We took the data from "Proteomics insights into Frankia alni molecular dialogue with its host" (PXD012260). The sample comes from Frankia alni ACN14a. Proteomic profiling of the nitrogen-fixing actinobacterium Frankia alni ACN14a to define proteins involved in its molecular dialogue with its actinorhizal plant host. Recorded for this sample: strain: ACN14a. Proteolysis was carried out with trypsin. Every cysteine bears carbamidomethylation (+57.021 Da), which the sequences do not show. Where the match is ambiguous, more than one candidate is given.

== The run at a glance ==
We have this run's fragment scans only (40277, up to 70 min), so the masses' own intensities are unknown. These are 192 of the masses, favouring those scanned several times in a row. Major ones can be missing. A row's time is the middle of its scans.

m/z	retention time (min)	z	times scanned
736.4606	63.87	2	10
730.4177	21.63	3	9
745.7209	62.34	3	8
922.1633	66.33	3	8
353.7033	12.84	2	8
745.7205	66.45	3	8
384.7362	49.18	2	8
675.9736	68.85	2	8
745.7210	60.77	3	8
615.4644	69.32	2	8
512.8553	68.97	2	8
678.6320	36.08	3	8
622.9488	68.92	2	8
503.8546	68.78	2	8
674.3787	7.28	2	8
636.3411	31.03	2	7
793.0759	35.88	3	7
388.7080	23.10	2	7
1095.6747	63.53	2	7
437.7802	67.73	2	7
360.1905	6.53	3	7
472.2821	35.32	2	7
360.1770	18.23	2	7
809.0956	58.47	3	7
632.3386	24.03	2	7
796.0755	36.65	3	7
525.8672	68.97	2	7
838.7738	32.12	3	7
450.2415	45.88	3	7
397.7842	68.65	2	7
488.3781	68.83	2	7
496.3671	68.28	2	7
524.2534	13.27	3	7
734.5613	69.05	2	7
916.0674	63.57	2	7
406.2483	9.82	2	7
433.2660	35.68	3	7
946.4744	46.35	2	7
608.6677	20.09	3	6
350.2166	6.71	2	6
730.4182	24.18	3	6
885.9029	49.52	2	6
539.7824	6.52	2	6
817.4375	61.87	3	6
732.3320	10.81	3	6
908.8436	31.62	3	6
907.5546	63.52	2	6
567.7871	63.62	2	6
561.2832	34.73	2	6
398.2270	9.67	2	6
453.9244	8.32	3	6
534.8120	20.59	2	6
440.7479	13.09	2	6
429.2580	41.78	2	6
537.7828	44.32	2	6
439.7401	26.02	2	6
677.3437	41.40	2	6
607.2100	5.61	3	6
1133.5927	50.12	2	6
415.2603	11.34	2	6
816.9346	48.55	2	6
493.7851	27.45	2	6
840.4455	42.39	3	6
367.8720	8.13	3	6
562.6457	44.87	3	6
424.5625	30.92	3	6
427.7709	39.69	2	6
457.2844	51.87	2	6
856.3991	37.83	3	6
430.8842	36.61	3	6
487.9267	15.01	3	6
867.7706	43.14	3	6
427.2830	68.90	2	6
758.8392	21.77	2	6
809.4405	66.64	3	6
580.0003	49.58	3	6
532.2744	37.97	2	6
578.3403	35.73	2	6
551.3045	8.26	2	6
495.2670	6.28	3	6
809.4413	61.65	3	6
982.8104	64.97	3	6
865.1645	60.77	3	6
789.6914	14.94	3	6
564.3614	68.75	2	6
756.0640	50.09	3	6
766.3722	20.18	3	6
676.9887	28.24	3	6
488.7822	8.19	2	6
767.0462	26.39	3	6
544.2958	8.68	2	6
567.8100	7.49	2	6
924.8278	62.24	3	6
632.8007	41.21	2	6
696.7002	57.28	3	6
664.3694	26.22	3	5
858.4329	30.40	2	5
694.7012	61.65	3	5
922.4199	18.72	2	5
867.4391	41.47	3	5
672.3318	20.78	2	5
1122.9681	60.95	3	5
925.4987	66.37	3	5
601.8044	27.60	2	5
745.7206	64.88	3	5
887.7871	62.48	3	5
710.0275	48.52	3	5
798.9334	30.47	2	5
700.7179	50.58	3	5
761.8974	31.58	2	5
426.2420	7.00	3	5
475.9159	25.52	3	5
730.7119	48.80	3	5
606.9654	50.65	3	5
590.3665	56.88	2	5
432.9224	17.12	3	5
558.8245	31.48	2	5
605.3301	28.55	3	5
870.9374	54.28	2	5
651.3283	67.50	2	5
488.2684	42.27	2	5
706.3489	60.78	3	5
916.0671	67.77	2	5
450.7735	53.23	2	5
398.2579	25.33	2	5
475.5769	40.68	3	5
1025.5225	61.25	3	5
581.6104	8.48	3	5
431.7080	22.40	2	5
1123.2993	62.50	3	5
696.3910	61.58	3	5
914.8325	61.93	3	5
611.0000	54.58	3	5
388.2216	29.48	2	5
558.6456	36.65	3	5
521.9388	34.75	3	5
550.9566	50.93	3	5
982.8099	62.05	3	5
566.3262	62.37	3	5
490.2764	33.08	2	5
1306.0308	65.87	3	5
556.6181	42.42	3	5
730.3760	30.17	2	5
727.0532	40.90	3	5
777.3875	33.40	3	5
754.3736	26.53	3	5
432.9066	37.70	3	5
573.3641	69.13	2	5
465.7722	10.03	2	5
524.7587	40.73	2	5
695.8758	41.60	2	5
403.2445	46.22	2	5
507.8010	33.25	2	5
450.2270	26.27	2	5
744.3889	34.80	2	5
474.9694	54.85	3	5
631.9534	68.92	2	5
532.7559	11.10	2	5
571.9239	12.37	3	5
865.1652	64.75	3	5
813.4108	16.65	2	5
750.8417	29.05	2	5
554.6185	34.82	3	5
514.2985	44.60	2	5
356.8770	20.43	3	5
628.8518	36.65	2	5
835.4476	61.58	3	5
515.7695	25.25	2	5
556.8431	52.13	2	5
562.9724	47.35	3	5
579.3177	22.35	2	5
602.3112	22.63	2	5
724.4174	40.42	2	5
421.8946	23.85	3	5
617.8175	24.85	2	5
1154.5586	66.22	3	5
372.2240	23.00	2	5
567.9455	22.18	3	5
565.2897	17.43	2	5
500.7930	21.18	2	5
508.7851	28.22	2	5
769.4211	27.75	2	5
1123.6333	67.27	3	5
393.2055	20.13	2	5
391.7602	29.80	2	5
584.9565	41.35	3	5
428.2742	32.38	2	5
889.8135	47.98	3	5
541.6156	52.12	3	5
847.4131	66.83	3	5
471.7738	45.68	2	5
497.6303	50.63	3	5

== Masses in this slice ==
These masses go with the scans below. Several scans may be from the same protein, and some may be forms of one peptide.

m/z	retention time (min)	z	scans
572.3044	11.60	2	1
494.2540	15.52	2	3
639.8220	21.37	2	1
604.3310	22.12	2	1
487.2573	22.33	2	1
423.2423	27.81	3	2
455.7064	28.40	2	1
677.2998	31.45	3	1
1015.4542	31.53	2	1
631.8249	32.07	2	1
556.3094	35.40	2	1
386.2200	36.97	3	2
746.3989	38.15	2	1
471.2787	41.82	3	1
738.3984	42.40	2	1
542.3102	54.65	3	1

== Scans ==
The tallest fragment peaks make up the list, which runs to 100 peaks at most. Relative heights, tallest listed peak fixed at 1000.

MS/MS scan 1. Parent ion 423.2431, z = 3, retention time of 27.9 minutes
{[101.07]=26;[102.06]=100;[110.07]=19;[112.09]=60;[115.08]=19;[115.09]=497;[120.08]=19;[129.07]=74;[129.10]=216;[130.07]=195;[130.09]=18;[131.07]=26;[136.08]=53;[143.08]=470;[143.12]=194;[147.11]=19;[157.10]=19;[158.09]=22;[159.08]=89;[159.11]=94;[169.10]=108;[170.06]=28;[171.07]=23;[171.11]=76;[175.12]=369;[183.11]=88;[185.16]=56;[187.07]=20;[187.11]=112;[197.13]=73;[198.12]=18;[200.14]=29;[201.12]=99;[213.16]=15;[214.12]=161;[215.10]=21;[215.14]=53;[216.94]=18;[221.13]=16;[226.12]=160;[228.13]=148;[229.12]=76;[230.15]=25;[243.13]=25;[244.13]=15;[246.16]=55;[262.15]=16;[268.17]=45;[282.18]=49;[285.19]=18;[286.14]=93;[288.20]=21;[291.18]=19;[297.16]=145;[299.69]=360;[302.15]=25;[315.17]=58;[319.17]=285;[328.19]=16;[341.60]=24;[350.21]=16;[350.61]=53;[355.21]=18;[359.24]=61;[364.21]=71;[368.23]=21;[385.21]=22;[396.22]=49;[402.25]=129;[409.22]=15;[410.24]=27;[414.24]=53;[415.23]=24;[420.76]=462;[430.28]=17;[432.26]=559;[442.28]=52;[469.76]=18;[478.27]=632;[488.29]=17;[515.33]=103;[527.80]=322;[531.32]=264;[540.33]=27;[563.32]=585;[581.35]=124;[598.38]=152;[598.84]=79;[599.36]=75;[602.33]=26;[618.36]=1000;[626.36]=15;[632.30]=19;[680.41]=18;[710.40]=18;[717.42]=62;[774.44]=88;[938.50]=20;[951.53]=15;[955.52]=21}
Peptide: AAAVDLEPAVRR
Match confidence: 0.99
From: DUF1704 domain-containing protein (FRAAL5442, Q0REN3)
Ion assignments: y1 (175.12), y5 (598.38), y5++ (299.69), y6++ (364.21), y7++ (420.76), y8 (955.52), y8++ (478.27), y9++ (527.80), y10++ (563.32), y11++ (598.84), b2 (143.08), b3 (214.12), y1-NH3 (158.09), y5-NH3 (581.35), y5-NH3++ (291.18), y6-H2O++ (355.21), y8-NH3 (938.50), a2 (115.09), int AV-CO (143.12), int PA (169.10), int AV (171.11), int VD-CO (187.11), int DL-CO (201.12), int VD (215.10), int LE-CO (215.14), int DL (229.12), int LE (243.13), int PAV (268.17), int AVD (286.14), int VDL (328.19), imm. E (102.06), imm. R-NH3 (112.09)

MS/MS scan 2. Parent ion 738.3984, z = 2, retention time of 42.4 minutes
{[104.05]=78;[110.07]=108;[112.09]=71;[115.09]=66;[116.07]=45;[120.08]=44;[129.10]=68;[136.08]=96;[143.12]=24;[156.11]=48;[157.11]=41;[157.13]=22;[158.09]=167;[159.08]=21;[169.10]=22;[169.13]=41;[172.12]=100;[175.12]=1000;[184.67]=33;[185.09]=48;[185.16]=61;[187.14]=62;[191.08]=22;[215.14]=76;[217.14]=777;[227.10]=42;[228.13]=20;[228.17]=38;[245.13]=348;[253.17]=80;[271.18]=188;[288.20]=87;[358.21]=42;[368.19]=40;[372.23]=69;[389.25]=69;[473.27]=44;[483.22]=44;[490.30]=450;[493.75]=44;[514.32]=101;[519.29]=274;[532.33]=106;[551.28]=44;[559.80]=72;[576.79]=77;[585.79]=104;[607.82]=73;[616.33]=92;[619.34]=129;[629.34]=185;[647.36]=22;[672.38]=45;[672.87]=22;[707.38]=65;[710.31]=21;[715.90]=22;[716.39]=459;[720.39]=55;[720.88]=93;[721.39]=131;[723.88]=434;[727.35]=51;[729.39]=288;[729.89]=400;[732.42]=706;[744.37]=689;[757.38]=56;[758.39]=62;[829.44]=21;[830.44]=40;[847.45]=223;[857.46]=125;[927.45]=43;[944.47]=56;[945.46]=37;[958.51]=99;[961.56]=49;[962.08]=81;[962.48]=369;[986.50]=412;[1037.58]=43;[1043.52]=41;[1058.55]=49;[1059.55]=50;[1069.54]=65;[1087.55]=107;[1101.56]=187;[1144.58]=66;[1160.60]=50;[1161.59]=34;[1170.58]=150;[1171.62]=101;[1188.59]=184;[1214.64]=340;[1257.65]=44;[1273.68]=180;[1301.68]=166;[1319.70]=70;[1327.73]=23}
Peptide: MILRDDIETTLR
Match confidence: 0.99
From: DUF1704 domain-containing protein (FRAAL5442, Q0REN3)
Ion assignments: y1 (175.12), y2 (288.20), y3 (389.25), y4 (490.30), y5 (619.34), y6 (732.42), y7 (847.45), y8 (962.48), y9++ (559.80), y10++ (616.33), y11++ (672.87), b2 (245.13), b3 (358.21), b4 (514.32), b5 (629.34), b6 (744.37), b7 (857.46), b8 (986.50), b8++ (493.75), b9 (1087.55), b10 (1188.59), b11 (1301.68), y1-H2O (157.11), y1-NH3 (158.09), y2-NH3 (271.18), y3-NH3 (372.23), y4-NH3 (473.27), y7-H2O (829.44), y8-H2O (944.47), y8-NH3 (945.46), y9-NH3 (1101.56), y9-NH3++ (551.28), y10-NH3 (1214.64), y10-NH3++ (607.82), y11-NH3 (1327.73), b6-NH3 (727.35), b9-H2O (1069.54), b10-H2O (1170.58), b10-H2O++ (585.79), a2 (217.14), a8 (958.51), a9 (1059.55), a10 (1160.60), a11 (1273.68), parent-H2O++ (729.39), parent-NH3++ (729.89), int TL-CO (187.14), int TL (215.14), imm. M (104.05), imm. R-NH3 (112.09)

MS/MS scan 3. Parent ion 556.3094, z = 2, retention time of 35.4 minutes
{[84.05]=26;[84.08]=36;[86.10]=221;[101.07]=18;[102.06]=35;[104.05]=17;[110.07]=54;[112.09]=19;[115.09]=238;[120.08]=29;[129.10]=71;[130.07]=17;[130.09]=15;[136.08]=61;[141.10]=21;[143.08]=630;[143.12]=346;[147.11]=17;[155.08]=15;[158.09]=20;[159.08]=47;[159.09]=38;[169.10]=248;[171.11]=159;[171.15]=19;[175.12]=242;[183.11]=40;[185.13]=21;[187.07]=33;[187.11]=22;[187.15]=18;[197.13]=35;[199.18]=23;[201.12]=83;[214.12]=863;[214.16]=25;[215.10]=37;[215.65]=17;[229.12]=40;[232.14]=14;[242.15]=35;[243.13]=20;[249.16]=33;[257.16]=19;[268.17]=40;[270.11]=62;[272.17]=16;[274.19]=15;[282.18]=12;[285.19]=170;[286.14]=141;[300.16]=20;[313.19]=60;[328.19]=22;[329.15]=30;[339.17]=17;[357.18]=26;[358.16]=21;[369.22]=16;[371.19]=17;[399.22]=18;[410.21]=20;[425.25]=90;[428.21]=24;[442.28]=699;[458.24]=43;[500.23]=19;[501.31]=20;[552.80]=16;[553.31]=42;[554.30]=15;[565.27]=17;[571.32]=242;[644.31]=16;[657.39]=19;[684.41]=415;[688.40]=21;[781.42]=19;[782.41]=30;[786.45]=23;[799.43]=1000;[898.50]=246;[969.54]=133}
Relative to scan 1, the neutral mass is about 156.10 Da lighter. Shared peaks include that scan's b2, b3 and y1. Moved by the same mass: scan 1's y5 to 442.28 (y4 here), y8 to 799.43 (y7 here).
Peptide: AAAVDLEPAVR
Match confidence: 0.99
From: DUF1704 domain-containing protein (FRAAL5442, Q0REN3)
Ion assignments: y1 (175.12), y2 (274.19), y4 (442.28), y5 (571.32), y6 (684.41), y7 (799.43), y8 (898.50), y9 (969.54), b2 (143.08), b3 (214.12), b4 (313.19), b5 (428.21), y1-NH3 (158.09), y2-NH3 (257.16), y4-NH3 (425.25), y5-H2O (553.31), y5-NH3 (554.30), y7-H2O (781.42), y7-NH3 (782.41), b5-H2O (410.21), a2 (115.09), a4 (285.19), int PA-CO (141.10), int AV-CO (143.12), int PA (169.10), int AV (171.11), int VD-CO (187.11), int DL-CO (201.12), int VD (215.10), int DL (229.12), int AAV (242.15), int LE (243.13), int PAV (268.17), int AVD (286.14), int VDL (328.19), int AAVD (357.18), int DLE (358.16), int AVDL (399.22), imm. E-H2O (84.05), imm. L/I (86.10), imm. E (102.06), imm. R-NH3 (112.09)

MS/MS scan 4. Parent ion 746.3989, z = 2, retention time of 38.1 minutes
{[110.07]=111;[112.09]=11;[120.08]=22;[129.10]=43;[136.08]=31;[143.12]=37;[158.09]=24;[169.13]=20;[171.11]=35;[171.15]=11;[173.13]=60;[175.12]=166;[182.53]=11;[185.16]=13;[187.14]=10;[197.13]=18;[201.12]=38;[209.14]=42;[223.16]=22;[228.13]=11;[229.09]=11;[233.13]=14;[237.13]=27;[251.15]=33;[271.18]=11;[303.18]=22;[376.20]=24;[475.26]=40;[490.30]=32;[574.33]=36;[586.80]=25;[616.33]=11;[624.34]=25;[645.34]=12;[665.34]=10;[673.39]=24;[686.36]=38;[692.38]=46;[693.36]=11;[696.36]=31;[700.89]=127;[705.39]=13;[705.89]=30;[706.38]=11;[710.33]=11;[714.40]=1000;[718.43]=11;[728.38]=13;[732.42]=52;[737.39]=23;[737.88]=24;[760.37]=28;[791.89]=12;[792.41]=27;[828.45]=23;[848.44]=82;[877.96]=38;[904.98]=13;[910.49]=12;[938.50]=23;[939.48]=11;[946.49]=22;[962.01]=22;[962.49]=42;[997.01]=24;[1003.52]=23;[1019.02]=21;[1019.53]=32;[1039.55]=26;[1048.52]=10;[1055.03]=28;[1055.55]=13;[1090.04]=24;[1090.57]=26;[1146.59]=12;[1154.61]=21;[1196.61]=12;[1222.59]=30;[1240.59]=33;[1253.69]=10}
Compared with scan 2, the neutral mass is about 16.00 Da heavier. Recurring here: that scan's y1, y4, y6, y8 and y10++. Moved by the same mass: that scan's b5 to 645.34, b6 to 760.37.
Peptide: M[Oxidation]ILRDDIETTLR
Match confidence: 0.90
From: DUF1704 domain-containing protein (FRAAL5442, Q0REN3)
Ion assignments: y1 (175.12), y4 (490.30), y6 (732.42), y8 (962.49), y10++ (616.33), b5 (645.34), b6 (760.37), y1-NH3 (158.09), y2-NH3 (271.18), b2-CH4SO (197.13), b6-CH4SO (696.36), b8-CH4SO (938.50), a2 (233.13), parent-CH4SO++ (714.40), parent-H2O++ (737.39), parent-NH3++ (737.88), imm. R-NH3 (112.09)

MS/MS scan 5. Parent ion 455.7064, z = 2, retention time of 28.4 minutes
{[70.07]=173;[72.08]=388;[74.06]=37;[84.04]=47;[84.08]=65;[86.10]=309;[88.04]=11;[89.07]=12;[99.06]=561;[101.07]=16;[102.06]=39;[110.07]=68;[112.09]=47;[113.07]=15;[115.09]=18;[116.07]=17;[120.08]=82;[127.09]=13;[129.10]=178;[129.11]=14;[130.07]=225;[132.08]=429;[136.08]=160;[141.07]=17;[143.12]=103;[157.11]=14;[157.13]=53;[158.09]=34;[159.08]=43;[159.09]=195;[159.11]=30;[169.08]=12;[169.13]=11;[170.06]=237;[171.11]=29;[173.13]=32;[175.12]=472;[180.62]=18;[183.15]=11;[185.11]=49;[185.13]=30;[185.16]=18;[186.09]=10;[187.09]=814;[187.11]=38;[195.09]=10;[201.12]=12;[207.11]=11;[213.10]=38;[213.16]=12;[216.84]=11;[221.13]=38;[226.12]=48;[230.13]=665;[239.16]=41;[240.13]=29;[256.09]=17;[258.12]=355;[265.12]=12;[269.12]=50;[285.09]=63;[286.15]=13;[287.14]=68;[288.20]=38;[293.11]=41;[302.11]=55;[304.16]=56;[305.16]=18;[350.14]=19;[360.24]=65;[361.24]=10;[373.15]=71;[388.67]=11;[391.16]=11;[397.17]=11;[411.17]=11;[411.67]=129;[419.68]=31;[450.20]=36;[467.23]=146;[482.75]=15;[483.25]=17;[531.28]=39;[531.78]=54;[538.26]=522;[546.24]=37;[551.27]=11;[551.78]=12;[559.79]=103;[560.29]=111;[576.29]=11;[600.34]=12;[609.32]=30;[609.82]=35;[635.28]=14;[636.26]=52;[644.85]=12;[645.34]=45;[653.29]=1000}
Peptide: AWDAYER
Match confidence: 0.99
From: DUF1704 domain-containing protein (FRAAL5442, Q0REN3)
Ion assignments: y1 (175.12), y2 (304.16), y3 (467.23), y4 (538.26), y5 (653.29), b2 (258.12), b3 (373.15), y1-H2O (157.11), y1-NH3 (158.09), y2-H2O (286.15), y2-NH3 (287.14), y3-NH3 (450.20), y5-H2O (635.28), y5-NH3 (636.26), y6-NH3++ (411.67), a2 (230.13), int YE-CO (265.12), int YE (293.11), int WD (302.11), int DAY (350.14), imm. E-H2O (84.04), imm. D (88.04), imm. E (102.06), imm. R-NH3 (112.09), imm. R (129.11), imm. Y (136.08), imm. W (159.09)

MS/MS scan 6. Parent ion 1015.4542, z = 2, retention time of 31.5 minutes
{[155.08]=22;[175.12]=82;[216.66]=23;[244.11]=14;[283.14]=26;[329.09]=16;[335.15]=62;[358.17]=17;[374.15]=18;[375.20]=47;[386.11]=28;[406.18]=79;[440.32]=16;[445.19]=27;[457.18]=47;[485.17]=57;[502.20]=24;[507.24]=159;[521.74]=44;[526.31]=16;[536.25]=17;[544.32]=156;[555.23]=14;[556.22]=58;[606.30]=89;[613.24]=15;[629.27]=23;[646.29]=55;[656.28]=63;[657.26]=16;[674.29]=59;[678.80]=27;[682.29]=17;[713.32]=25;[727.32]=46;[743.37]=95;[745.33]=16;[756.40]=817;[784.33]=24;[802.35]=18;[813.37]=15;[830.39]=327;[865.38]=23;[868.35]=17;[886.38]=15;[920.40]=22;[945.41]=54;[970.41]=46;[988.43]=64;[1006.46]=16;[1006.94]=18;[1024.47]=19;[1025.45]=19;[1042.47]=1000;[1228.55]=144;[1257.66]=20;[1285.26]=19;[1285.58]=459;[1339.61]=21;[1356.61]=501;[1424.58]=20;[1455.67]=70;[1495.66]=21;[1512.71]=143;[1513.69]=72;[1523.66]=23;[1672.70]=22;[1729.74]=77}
Peptide: ATQGCGVAGWPDSHVTACR
Match confidence: 0.99
From: DUF1704 domain-containing protein (FRAAL5442, Q0REN3)
Ion assignments: y1 (175.12), y2 (335.15), y3 (406.18), y4 (507.24), y5 (606.30), y6 (743.37), y7 (830.39), y8 (945.41), y9 (1042.47), y9++ (521.74), y10 (1228.55), y11 (1285.58), y12 (1356.61), y12++ (678.80), y13 (1455.67), y14 (1512.71), y16 (1729.74), y16++ (865.38), b4 (358.17), b7 (674.29), b8 (745.33), b9 (802.35), b10 (988.43), b14 (1424.58), b15 (1523.66), y7-NH3 (813.37), y9-H2O (1024.47), y9-NH3 (1025.45), y12-NH3 (1339.61), y14-NH3 (1495.66), y17-H2O++ (920.40), b2-H2O (155.08), b3-H2O (283.14), b7-H2O (656.28), b7-NH3 (657.26), b8-H2O (727.32), b9-H2O (784.33), b10-H2O (970.41), parent-H2O++ (1006.46), parent-NH3++ (1006.94), int GW (244.11), int GCGV (374.15), int PDSHV (536.25)

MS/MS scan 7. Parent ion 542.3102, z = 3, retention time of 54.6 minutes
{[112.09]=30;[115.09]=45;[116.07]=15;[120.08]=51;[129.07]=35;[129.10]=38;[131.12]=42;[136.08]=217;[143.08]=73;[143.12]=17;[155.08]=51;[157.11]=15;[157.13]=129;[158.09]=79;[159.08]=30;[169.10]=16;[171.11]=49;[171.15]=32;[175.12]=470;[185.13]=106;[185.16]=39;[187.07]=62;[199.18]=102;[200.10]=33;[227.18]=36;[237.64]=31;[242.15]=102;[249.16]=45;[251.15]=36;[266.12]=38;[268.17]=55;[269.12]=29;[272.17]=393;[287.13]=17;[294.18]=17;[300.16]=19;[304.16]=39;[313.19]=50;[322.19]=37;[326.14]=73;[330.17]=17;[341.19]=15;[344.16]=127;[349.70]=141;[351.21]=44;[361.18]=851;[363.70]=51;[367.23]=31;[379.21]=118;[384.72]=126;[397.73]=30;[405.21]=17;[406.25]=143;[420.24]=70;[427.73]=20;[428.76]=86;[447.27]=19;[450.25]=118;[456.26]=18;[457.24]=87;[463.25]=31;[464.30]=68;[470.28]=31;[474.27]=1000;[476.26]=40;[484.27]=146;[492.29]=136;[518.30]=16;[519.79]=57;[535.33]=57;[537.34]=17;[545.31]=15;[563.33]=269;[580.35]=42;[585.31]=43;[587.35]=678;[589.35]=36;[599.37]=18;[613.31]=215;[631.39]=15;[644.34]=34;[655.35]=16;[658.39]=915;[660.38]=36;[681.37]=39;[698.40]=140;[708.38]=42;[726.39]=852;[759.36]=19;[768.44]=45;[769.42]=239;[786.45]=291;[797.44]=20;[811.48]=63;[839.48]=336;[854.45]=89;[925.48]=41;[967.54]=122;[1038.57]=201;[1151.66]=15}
Peptide: IGAHLAYLQALLGER
Match confidence: 0.99
From: DUF1704 domain-containing protein (FRAAL5442, Q0REN3)
Ion assignments: y1 (175.12), y2 (304.16), y3 (361.18), y4 (474.27), y4++ (237.64), y5 (587.35), y5++ (294.18), y6 (658.39), y7 (786.45), b2 (171.11), b3 (242.15), b4 (379.21), b5 (492.29), b6 (563.33), b7 (726.39), b7++ (363.70), b8 (839.48), b8++ (420.24), b9 (967.54), b9++ (484.27), b10 (1038.57), b10++ (519.79), b11 (1151.66), y1-H2O (157.11), y1-NH3 (158.09), y2-NH3 (287.13), y3-NH3 (344.16), y4-H2O (456.26), y4-NH3 (457.24), y7-H2O (768.44), y7-NH3 (769.42), y7-H2O++ (384.72), b7-H2O (708.38), a2 (143.12), a4 (351.21), a5 (464.30), a6 (535.33), a7 (698.40), a8 (811.48), int GA (129.07), int LA-CO (157.13), int GE-CO (159.08), int LA (185.13), int GE (187.07), int LL-CO (199.18), int QA (200.10), int LL (227.18), int HL (251.15), int GAH (266.12), int LGE (300.16), int LQA (313.19), int AHL (322.19), int YLQ (405.21), imm. R-NH3 (112.09), imm. Y (136.08)

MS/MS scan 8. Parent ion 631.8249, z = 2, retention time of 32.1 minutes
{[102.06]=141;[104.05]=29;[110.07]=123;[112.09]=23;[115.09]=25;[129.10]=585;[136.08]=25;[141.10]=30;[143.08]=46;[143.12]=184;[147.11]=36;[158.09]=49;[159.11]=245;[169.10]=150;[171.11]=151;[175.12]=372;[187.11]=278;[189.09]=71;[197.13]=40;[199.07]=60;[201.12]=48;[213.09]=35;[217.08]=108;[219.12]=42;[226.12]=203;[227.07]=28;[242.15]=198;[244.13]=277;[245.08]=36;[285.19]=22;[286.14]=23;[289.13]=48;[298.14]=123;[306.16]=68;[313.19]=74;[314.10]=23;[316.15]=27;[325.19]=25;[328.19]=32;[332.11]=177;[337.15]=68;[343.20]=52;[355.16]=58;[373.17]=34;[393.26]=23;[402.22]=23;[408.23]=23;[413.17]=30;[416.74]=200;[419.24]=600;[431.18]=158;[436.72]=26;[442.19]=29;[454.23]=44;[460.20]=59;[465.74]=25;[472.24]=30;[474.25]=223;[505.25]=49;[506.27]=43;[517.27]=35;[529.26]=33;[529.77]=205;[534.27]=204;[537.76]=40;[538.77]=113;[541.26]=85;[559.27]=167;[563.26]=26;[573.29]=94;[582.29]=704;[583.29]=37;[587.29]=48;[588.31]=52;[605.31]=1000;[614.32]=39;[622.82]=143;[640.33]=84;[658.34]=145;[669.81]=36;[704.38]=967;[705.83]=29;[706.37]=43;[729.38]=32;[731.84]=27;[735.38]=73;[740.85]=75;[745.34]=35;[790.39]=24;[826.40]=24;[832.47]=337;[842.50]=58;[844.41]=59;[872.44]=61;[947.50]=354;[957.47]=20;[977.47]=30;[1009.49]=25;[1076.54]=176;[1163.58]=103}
Peptide: VSEDKVADLMR
Match confidence: 0.99
From: DUF1704 domain-containing protein (FRAAL5442, Q0REN3)
Ion assignments: y1 (175.12), y2 (306.16), y3 (419.24), y4 (534.27), y5 (605.31), y6 (704.38), y7 (832.47), y7++ (416.74), y8 (947.50), y8++ (474.25), y9 (1076.54), y9++ (538.77), y10 (1163.58), y10++ (582.29), b2 (187.11), b3 (316.15), b4 (431.18), b5 (559.27), b6 (658.34), b7 (729.38), b8 (844.41), y1-NH3 (158.09), y2-NH3 (289.13), y3-NH3 (402.22), y7-NH3++ (408.23), y8-NH3++ (465.74), y9-H2O++ (529.77), y10-H2O++ (573.29), b2-H2O (169.10), b3-H2O (298.14), b4-H2O (413.17), b5-H2O (541.26), b6-H2O (640.33), b8-H2O (826.40), a2 (159.11), parent-H2O++ (622.82), int VA-CO (143.12), int VA (171.11), int SE-CO (189.09), int SE-H2O (199.07), int SE (217.08), int ED-H2O (227.07), int DK (244.13), int ED (245.08), int VAD (286.14), int SED-H2O (314.10), int SED (332.11), int DKV (343.20), int EDK-H2O (355.16), int EDK (373.17), int SEDK (460.20), int EDKV (472.24), imm. E (102.06), imm. M (104.05), imm. R-NH3 (112.09)

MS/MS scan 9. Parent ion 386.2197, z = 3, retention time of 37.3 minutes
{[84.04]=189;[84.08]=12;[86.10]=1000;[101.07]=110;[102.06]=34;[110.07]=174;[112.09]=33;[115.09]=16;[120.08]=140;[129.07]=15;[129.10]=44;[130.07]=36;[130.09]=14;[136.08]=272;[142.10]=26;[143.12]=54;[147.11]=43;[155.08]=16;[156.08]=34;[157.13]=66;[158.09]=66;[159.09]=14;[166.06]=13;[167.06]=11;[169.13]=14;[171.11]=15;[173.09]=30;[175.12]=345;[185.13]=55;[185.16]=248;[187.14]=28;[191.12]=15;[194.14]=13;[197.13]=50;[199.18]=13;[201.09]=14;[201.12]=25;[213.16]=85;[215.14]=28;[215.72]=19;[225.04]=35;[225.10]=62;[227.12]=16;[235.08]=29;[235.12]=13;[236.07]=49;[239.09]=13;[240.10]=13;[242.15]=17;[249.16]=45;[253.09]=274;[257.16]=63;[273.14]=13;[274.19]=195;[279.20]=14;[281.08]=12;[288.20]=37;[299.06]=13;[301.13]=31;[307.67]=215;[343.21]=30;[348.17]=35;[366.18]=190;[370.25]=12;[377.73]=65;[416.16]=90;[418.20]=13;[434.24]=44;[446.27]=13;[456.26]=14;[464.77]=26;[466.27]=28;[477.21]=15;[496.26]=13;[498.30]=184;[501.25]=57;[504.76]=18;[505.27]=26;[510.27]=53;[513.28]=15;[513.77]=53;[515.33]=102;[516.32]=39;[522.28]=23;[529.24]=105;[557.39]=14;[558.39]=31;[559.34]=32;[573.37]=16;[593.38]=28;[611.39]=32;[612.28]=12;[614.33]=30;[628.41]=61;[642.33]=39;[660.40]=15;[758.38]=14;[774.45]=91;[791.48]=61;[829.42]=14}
Peptide: LDHYLQLVR
Match confidence: 0.99
From: DUF1704 domain-containing protein (FRAAL5442, Q0REN3)
Ion assignments: y1 (175.12), y2 (274.19), y3++ (194.14), y4 (515.33), y5 (628.41), y6 (791.48), y7++ (464.77), y8++ (522.28), b3 (366.18), b4 (529.24), b5 (642.33), y1-NH3 (158.09), y2-NH3 (257.16), y3-NH3 (370.25), y4-NH3 (498.30), y5-NH3 (611.39), y6-NH3 (774.45), y7-NH3++ (456.26), y8-H2O++ (513.28), y8-NH3++ (513.77), b3-H2O (348.17), a2 (201.12), a4 (501.25), a5 (614.33), int LV-CO (185.16), int LV (213.16), int DH-CO (225.10), int LQ (242.15), int DH (253.09), int HY-CO (273.14), int HY (301.13), int DHY (416.16), imm. Q-NH3 (84.04), imm. L/I (86.10), imm. Q (101.07), imm. H (110.07), imm. R-NH3 (112.09), imm. Y (136.08)

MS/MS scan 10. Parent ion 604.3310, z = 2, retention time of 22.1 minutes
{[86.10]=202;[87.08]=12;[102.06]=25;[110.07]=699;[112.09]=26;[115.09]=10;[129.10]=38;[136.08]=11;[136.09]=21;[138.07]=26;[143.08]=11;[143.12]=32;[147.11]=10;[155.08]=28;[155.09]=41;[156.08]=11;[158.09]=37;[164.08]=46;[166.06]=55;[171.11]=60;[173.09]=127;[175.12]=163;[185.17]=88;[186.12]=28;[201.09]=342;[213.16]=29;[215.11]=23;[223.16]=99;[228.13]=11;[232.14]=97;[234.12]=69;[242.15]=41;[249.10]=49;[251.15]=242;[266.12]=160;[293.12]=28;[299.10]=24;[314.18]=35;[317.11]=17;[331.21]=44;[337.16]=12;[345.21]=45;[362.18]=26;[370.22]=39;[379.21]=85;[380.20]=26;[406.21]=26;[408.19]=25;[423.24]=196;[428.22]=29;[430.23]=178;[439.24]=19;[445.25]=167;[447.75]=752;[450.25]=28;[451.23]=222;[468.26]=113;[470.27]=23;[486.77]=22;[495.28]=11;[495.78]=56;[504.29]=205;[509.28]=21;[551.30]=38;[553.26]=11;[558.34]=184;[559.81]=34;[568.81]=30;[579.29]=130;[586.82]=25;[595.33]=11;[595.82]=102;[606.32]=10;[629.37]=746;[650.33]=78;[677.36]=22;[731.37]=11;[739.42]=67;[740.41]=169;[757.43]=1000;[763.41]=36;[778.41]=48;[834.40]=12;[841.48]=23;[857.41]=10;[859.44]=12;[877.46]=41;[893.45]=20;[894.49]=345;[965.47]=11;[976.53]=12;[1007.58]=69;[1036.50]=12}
Peptide: AELHQAINVGR
Match confidence: 0.99
From: DUF1704 domain-containing protein (FRAAL5442, Q0REN3)
Ion assignments: y1 (175.12), y2 (232.14), y3 (331.21), y4 (445.25), y5 (558.34), y6 (629.37), y7 (757.43), y8 (894.49), y8++ (447.75), y9 (1007.58), y9++ (504.29), y10++ (568.81), b2 (201.09), b4 (451.23), b5 (579.29), b6 (650.33), b7 (763.41), b8 (877.46), b9 (976.53), y1-NH3 (158.09), y2-NH3 (215.11), y4-NH3 (428.22), y7-NH3 (740.41), y9-NH3++ (495.78), y10-H2O++ (559.81), b8-H2O (859.44), a2 (173.09), a4 (423.24), a5 (551.30), parent-H2O++ (595.33), parent-NH3++ (595.82), int LH-CO (223.16), int IN (228.13), int LH (251.15), int HQ (266.12), int HQA (337.16), int LHQ (379.21), int LHQA (450.25), imm. L/I (86.10), imm. E (102.06), imm. H (110.07), imm. R-NH3 (112.09)

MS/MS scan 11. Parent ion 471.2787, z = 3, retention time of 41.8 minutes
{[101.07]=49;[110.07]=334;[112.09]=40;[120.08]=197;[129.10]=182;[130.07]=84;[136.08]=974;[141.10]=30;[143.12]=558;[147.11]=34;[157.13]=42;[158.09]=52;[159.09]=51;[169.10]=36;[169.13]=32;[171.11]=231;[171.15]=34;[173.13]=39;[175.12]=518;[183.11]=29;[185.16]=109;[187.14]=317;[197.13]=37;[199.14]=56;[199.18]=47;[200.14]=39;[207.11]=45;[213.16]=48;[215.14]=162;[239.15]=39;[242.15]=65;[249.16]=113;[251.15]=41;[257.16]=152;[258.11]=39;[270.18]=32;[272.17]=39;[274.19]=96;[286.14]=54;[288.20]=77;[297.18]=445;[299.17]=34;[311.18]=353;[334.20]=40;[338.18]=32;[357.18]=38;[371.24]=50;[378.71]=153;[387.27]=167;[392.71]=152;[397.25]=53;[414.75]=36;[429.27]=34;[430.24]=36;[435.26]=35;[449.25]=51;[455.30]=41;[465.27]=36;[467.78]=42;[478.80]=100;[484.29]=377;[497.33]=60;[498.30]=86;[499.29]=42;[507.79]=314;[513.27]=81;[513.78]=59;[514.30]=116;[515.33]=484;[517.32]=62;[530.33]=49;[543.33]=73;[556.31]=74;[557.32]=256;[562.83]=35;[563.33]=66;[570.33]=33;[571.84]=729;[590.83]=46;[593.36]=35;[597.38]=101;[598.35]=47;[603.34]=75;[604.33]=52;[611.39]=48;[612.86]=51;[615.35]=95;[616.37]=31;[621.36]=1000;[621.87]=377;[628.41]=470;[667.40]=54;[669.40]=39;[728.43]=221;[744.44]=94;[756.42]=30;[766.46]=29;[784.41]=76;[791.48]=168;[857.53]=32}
Compared with scan 9, the neutral mass is about 255.18 Da heavier. Recurring here: scan 9's y1, y2, y4, y5 and y6. Moved by the same mass: scan 9's b4 to 784.41 (b6 here).
Peptide: VRLDHYLQLVR
Match confidence: 0.99
From: DUF1704 domain-containing protein (FRAAL5442, Q0REN3)
Ion assignments: y1 (175.12), y2 (274.19), y3 (387.27), y4 (515.33), y5 (628.41), y6 (791.48), b4 (484.29), b5++ (311.18), b6 (784.41), b6++ (392.71), b7++ (449.25), y1-NH3 (158.09), y2-NH3 (257.16), y4-NH3 (498.30), y5-NH3 (611.39), b2-NH3 (239.15), b2-NH3++ (120.08), b5-H2O (603.34), a6 (756.42), parent-H2O+++ (465.27), int LV-CO (185.16), int LV (213.16), int LQ (242.15), imm. Q (101.07), imm. H (110.07), imm. R-NH3 (112.09), imm. Y (136.08)

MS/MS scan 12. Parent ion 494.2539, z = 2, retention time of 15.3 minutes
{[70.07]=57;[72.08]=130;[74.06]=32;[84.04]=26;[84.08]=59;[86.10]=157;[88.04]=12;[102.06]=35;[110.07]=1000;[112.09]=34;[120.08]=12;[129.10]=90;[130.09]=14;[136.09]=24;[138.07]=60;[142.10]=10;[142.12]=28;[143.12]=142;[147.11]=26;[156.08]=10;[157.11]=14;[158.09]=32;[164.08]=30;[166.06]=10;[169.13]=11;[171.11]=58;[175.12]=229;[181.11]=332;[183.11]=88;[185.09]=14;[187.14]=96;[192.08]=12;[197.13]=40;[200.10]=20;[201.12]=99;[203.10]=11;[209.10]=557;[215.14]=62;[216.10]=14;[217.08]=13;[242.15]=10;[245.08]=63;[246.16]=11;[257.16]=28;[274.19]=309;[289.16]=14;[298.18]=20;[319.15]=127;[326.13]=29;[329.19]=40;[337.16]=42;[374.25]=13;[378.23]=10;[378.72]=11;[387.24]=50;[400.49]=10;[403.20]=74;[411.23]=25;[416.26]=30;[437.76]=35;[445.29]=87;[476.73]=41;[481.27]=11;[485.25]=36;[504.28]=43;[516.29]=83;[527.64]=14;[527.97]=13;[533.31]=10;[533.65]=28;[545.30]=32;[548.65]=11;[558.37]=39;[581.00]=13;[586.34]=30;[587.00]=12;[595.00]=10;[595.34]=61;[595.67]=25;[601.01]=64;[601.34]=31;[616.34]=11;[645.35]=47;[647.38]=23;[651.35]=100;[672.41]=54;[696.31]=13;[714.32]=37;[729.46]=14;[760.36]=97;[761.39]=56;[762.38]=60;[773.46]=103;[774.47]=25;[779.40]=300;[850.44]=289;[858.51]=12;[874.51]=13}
Peptide: HAQFTEVR
Match confidence: 0.99
From: DUF1704 domain-containing protein (FRAAL5442, Q0REN3)
Ion assignments: y1 (175.12), y2 (274.19), y4 (504.28), y5 (651.35), y6 (779.40), y7 (850.44), b2 (209.10), b3 (337.16), b6 (714.32), y1-H2O (157.11), y1-NH3 (158.09), y2-NH3 (257.16), y6-H2O (761.39), y6-NH3 (762.38), b3-H2O (319.15), b6-H2O (696.31), a2 (181.11), parent-H2O++ (485.25), int AQ (200.10), imm. V (72.08), imm. T (74.06), imm. E-H2O (84.04), imm. E (102.06), imm. H (110.07), imm. R-NH3 (112.09), imm. F (120.08)

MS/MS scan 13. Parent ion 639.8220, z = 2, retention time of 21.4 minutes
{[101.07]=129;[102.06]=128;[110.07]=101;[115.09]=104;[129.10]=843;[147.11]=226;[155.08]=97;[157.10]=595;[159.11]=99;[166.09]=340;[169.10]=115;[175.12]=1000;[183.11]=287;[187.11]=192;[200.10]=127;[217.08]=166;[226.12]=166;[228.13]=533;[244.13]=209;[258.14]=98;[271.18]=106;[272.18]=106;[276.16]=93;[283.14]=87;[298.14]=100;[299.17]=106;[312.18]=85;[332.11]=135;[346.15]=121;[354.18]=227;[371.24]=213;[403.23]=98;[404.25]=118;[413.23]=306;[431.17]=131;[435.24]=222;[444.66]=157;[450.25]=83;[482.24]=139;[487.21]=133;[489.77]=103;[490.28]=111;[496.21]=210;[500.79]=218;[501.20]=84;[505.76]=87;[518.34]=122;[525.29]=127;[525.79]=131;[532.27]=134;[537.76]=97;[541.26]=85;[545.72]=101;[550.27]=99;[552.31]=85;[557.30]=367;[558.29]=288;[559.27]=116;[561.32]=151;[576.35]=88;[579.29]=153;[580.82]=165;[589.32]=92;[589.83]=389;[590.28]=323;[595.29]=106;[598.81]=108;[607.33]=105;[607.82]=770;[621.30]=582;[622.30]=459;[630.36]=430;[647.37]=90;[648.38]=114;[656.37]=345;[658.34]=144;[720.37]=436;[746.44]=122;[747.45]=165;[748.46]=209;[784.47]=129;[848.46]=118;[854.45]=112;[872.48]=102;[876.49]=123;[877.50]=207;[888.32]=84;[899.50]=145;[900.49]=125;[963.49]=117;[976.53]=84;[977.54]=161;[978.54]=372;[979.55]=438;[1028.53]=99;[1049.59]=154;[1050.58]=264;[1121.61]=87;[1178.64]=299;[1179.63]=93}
Against scan 8, the neutral mass is about 15.99 Da heavier. Recurring here: scan 8's b2, b4, b5, b6 and y1. Shifted by that mass: scan 8's y3 to 435.24, y4 to 550.27, y5 to 621.30, y6 to 720.37, y7 to 848.46.
Peptide: VSEDKVADLM[Oxidation]R
Match confidence: 0.99
From: DUF1704 domain-containing protein (FRAAL5442, Q0REN3)
Ion assignments: y1 (175.12), y3 (435.24), y4 (550.27), y5 (621.30), y6 (720.37), y7 (848.46), y8 (963.49), y10++ (590.28), b2 (187.11), b4 (431.17), b5 (559.27), b6 (658.34), y3-CH4SO (371.24), y5-CH4SO (557.30), y6-CH4SO (656.37), y7-CH4SO (784.47), y8-CH4SO (899.50), y9-H2O++ (537.76), y10-CH4SO++ (558.29), b2-H2O (169.10), b3-H2O (298.14), b5-H2O (541.26), a2 (159.11), parent-CH4SO++ (607.82), int SED (332.11), imm. E (102.06)

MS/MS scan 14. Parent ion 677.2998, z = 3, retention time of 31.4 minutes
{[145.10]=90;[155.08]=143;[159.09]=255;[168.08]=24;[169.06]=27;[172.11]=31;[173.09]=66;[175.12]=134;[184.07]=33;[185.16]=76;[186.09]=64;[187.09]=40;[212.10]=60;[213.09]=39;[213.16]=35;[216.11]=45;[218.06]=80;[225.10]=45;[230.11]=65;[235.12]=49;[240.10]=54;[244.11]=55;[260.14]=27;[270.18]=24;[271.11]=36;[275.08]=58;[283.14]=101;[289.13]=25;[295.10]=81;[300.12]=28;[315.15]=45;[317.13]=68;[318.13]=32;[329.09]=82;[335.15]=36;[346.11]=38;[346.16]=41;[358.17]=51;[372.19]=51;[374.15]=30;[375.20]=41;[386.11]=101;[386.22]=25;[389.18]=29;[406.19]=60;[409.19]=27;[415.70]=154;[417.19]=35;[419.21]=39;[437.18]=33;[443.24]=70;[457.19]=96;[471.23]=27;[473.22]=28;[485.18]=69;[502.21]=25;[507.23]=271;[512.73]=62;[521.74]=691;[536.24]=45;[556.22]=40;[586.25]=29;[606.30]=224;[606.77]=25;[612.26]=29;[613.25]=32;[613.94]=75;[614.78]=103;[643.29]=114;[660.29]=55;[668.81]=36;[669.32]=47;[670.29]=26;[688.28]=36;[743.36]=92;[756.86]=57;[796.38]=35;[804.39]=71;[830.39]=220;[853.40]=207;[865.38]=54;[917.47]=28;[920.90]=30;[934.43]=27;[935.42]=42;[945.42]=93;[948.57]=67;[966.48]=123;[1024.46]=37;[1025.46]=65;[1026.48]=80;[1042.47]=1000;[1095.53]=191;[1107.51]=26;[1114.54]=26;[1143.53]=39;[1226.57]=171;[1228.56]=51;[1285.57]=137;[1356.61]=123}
Same neutral mass as scan 6, at another charge and at about the same time. Shared peaks include that scan's y7, y8, y9, y9++, y10, y11, y12 and y16++.
Peptide: ATQGCGVAGWPDSHVTACR
Match confidence: 0.90
From: DUF1704 domain-containing protein (FRAAL5442, Q0REN3)
Ion assignments: y1 (175.12), y2 (335.15), y2++ (168.08), y3 (406.19), y4 (507.23), y5 (606.30), y6 (743.36), y6++ (372.19), y7 (830.39), y7++ (415.70), y8 (945.42), y8++ (473.22), y9 (1042.47), y9++ (521.74), y10 (1228.56), y10++ (614.78), y11 (1285.57), y11++ (643.29), y12 (1356.61), y14++ (756.86), y16++ (865.38), b2 (173.09), b4 (358.17), y2-NH3 (318.13), y9-H2O (1024.46), y9-H2O++ (512.73), y17-NH3++ (920.90), b2-H2O (155.08), b3-H2O (283.14), a2 (145.10), int QG (186.09), int TQ-H2O (212.10), int PD (213.09), int GW-CO (216.11), int GC (218.06), int SH (225.10), int TQ (230.11), int GW (244.11), int GCG (275.08), int PDS (300.12), int AGW (315.15), int CGV (317.13), int GCGV (374.15), int PDSH (437.18), int PDSHV (536.24), imm. W (159.09)
Likely interfering peptide: KMEIGCYQGLR, 2+, precursor 677.83. Ions: b2 (260.14), b3 (389.18), y7 (853.40), y8 (966.48), y9 (1095.53), y10 (1226.57)

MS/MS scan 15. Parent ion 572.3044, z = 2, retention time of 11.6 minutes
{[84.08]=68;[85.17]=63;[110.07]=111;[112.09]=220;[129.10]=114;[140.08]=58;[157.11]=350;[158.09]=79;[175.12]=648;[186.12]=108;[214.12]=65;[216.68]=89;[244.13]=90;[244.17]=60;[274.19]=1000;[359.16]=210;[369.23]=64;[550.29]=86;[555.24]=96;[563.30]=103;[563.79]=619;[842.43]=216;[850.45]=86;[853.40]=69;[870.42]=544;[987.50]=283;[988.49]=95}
Against scan 12, the neutral mass is about 156.10 Da heavier. The peaks in common include that scan's y1, y2 and y7. Moved by the same mass: that scan's b6 to 870.42 (b7 here).
Peptide: RHAQFTEVR
Match confidence: 0.99
From: DUF1704 domain-containing protein (FRAAL5442, Q0REN3)
Ion assignments: y1 (175.12), y2 (274.19), y7 (850.45), y8 (987.50), b7 (870.42), y1-H2O (157.11), y1-NH3 (158.09), y4-NH3++ (244.13), b7-NH3 (853.40), a7 (842.43), parent-H2O++ (563.30), parent-NH3++ (563.79), imm. H (110.07), imm. R-NH3 (112.09)

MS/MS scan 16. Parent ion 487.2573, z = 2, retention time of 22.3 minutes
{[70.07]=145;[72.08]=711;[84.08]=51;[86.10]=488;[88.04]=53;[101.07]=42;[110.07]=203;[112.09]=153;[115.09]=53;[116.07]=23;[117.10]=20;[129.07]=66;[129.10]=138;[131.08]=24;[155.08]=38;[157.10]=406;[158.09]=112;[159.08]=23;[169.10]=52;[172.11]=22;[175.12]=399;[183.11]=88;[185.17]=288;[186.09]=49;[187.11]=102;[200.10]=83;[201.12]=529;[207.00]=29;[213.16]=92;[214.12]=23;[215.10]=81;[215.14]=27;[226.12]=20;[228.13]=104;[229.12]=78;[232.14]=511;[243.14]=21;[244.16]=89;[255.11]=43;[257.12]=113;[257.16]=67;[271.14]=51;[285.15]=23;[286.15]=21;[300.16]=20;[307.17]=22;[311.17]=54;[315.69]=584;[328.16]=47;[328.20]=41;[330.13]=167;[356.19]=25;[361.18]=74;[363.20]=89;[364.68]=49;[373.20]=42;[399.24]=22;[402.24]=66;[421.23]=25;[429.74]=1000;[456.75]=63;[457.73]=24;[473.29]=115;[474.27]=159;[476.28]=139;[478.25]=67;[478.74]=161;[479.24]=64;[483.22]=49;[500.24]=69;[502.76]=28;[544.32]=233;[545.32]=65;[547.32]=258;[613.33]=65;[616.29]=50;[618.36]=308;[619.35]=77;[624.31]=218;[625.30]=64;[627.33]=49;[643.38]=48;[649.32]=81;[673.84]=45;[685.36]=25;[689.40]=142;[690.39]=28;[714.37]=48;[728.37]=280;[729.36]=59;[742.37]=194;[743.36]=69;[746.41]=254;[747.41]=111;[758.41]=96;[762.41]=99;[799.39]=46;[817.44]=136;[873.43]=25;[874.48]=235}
Peptide: DLDRLEGR
Match confidence: 0.99
From: DUF1704 domain-containing protein (FRAAL5442, Q0REN3)
Ion assignments: y1 (175.12), y2 (232.14), y3 (361.18), y4 (474.27), y5++ (315.69), y6++ (373.20), y7++ (429.74), b2 (229.12), b4 (500.24), b5 (613.33), b5++ (307.17), b6 (742.37), b7 (799.39), y1-NH3 (158.09), y6-NH3 (728.37), y6-NH3++ (364.68), y7-NH3++ (421.23), b4-NH3 (483.22), a1 (88.04), a2 (201.12), parent-H2O++ (478.25), parent-NH3++ (478.74), int RLE (399.24), imm. L/I (86.10), imm. R-NH3 (112.09)
Likely interfering peptide: VGAGAAALSTR, 2+, precursor 487.28. Ions: b2 (157.10), b3 (228.13), b4 (285.15), b5 (356.19), y3 (363.20), y4 (476.28), y5 (547.32), y6 (618.36), y7 (689.40), y8 (746.41), y10 (874.48)

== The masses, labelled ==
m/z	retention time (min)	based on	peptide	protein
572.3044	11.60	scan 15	RHAQFTEVR	DUF1704 domain-containing protein (Q0REN3)
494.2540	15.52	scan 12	HAQFTEVR	DUF1704 domain-containing protein (Q0REN3)
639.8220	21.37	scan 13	VSEDKVADLM[Oxidation]R	DUF1704 domain-containing protein (Q0REN3)
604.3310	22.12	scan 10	AELHQAINVGR	DUF1704 domain-containing protein (Q0REN3)
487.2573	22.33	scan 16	DLDRLEGR	DUF1704 domain-containing protein (Q0REN3)
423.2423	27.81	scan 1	AAAVDLEPAVRR	DUF1704 domain-containing protein (Q0REN3)
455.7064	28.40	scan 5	AWDAYER	DUF1704 domain-containing protein (Q0REN3)
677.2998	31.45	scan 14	ATQGCGVAGWPDSHVTACR	DUF1704 domain-containing protein (Q0REN3)
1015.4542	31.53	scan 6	ATQGCGVAGWPDSHVTACR	DUF1704 domain-containing protein (Q0REN3)
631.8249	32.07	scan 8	VSEDKVADLMR	DUF1704 domain-containing protein (Q0REN3)
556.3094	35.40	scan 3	AAAVDLEPAVR	DUF1704 domain-containing protein (Q0REN3)
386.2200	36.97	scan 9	LDHYLQLVR	DUF1704 domain-containing protein (Q0REN3)
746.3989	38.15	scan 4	M[Oxidation]ILRDDIETTLR	DUF1704 domain-containing protein (Q0REN3)
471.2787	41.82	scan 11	VRLDHYLQLVR	DUF1704 domain-containing protein (Q0REN3)
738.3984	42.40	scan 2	MILRDDIETTLR	DUF1704 domain-containing protein (Q0REN3)
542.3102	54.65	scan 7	IGAHLAYLQALLGER	DUF1704 domain-containing protein (Q0REN3)

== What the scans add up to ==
- Scans 1, 2, 3, 4, 5, 6, 7, 8, 9, 10, 11, 12, 13, 14, 15 and 16: 13 peptides of DUF1704 domain-containing protein (FRAAL5442, Q0REN3). These scans cover residues 1-19, 70-84, 93-111, 132-162, 201-209 and 275-296 of its 388 residues.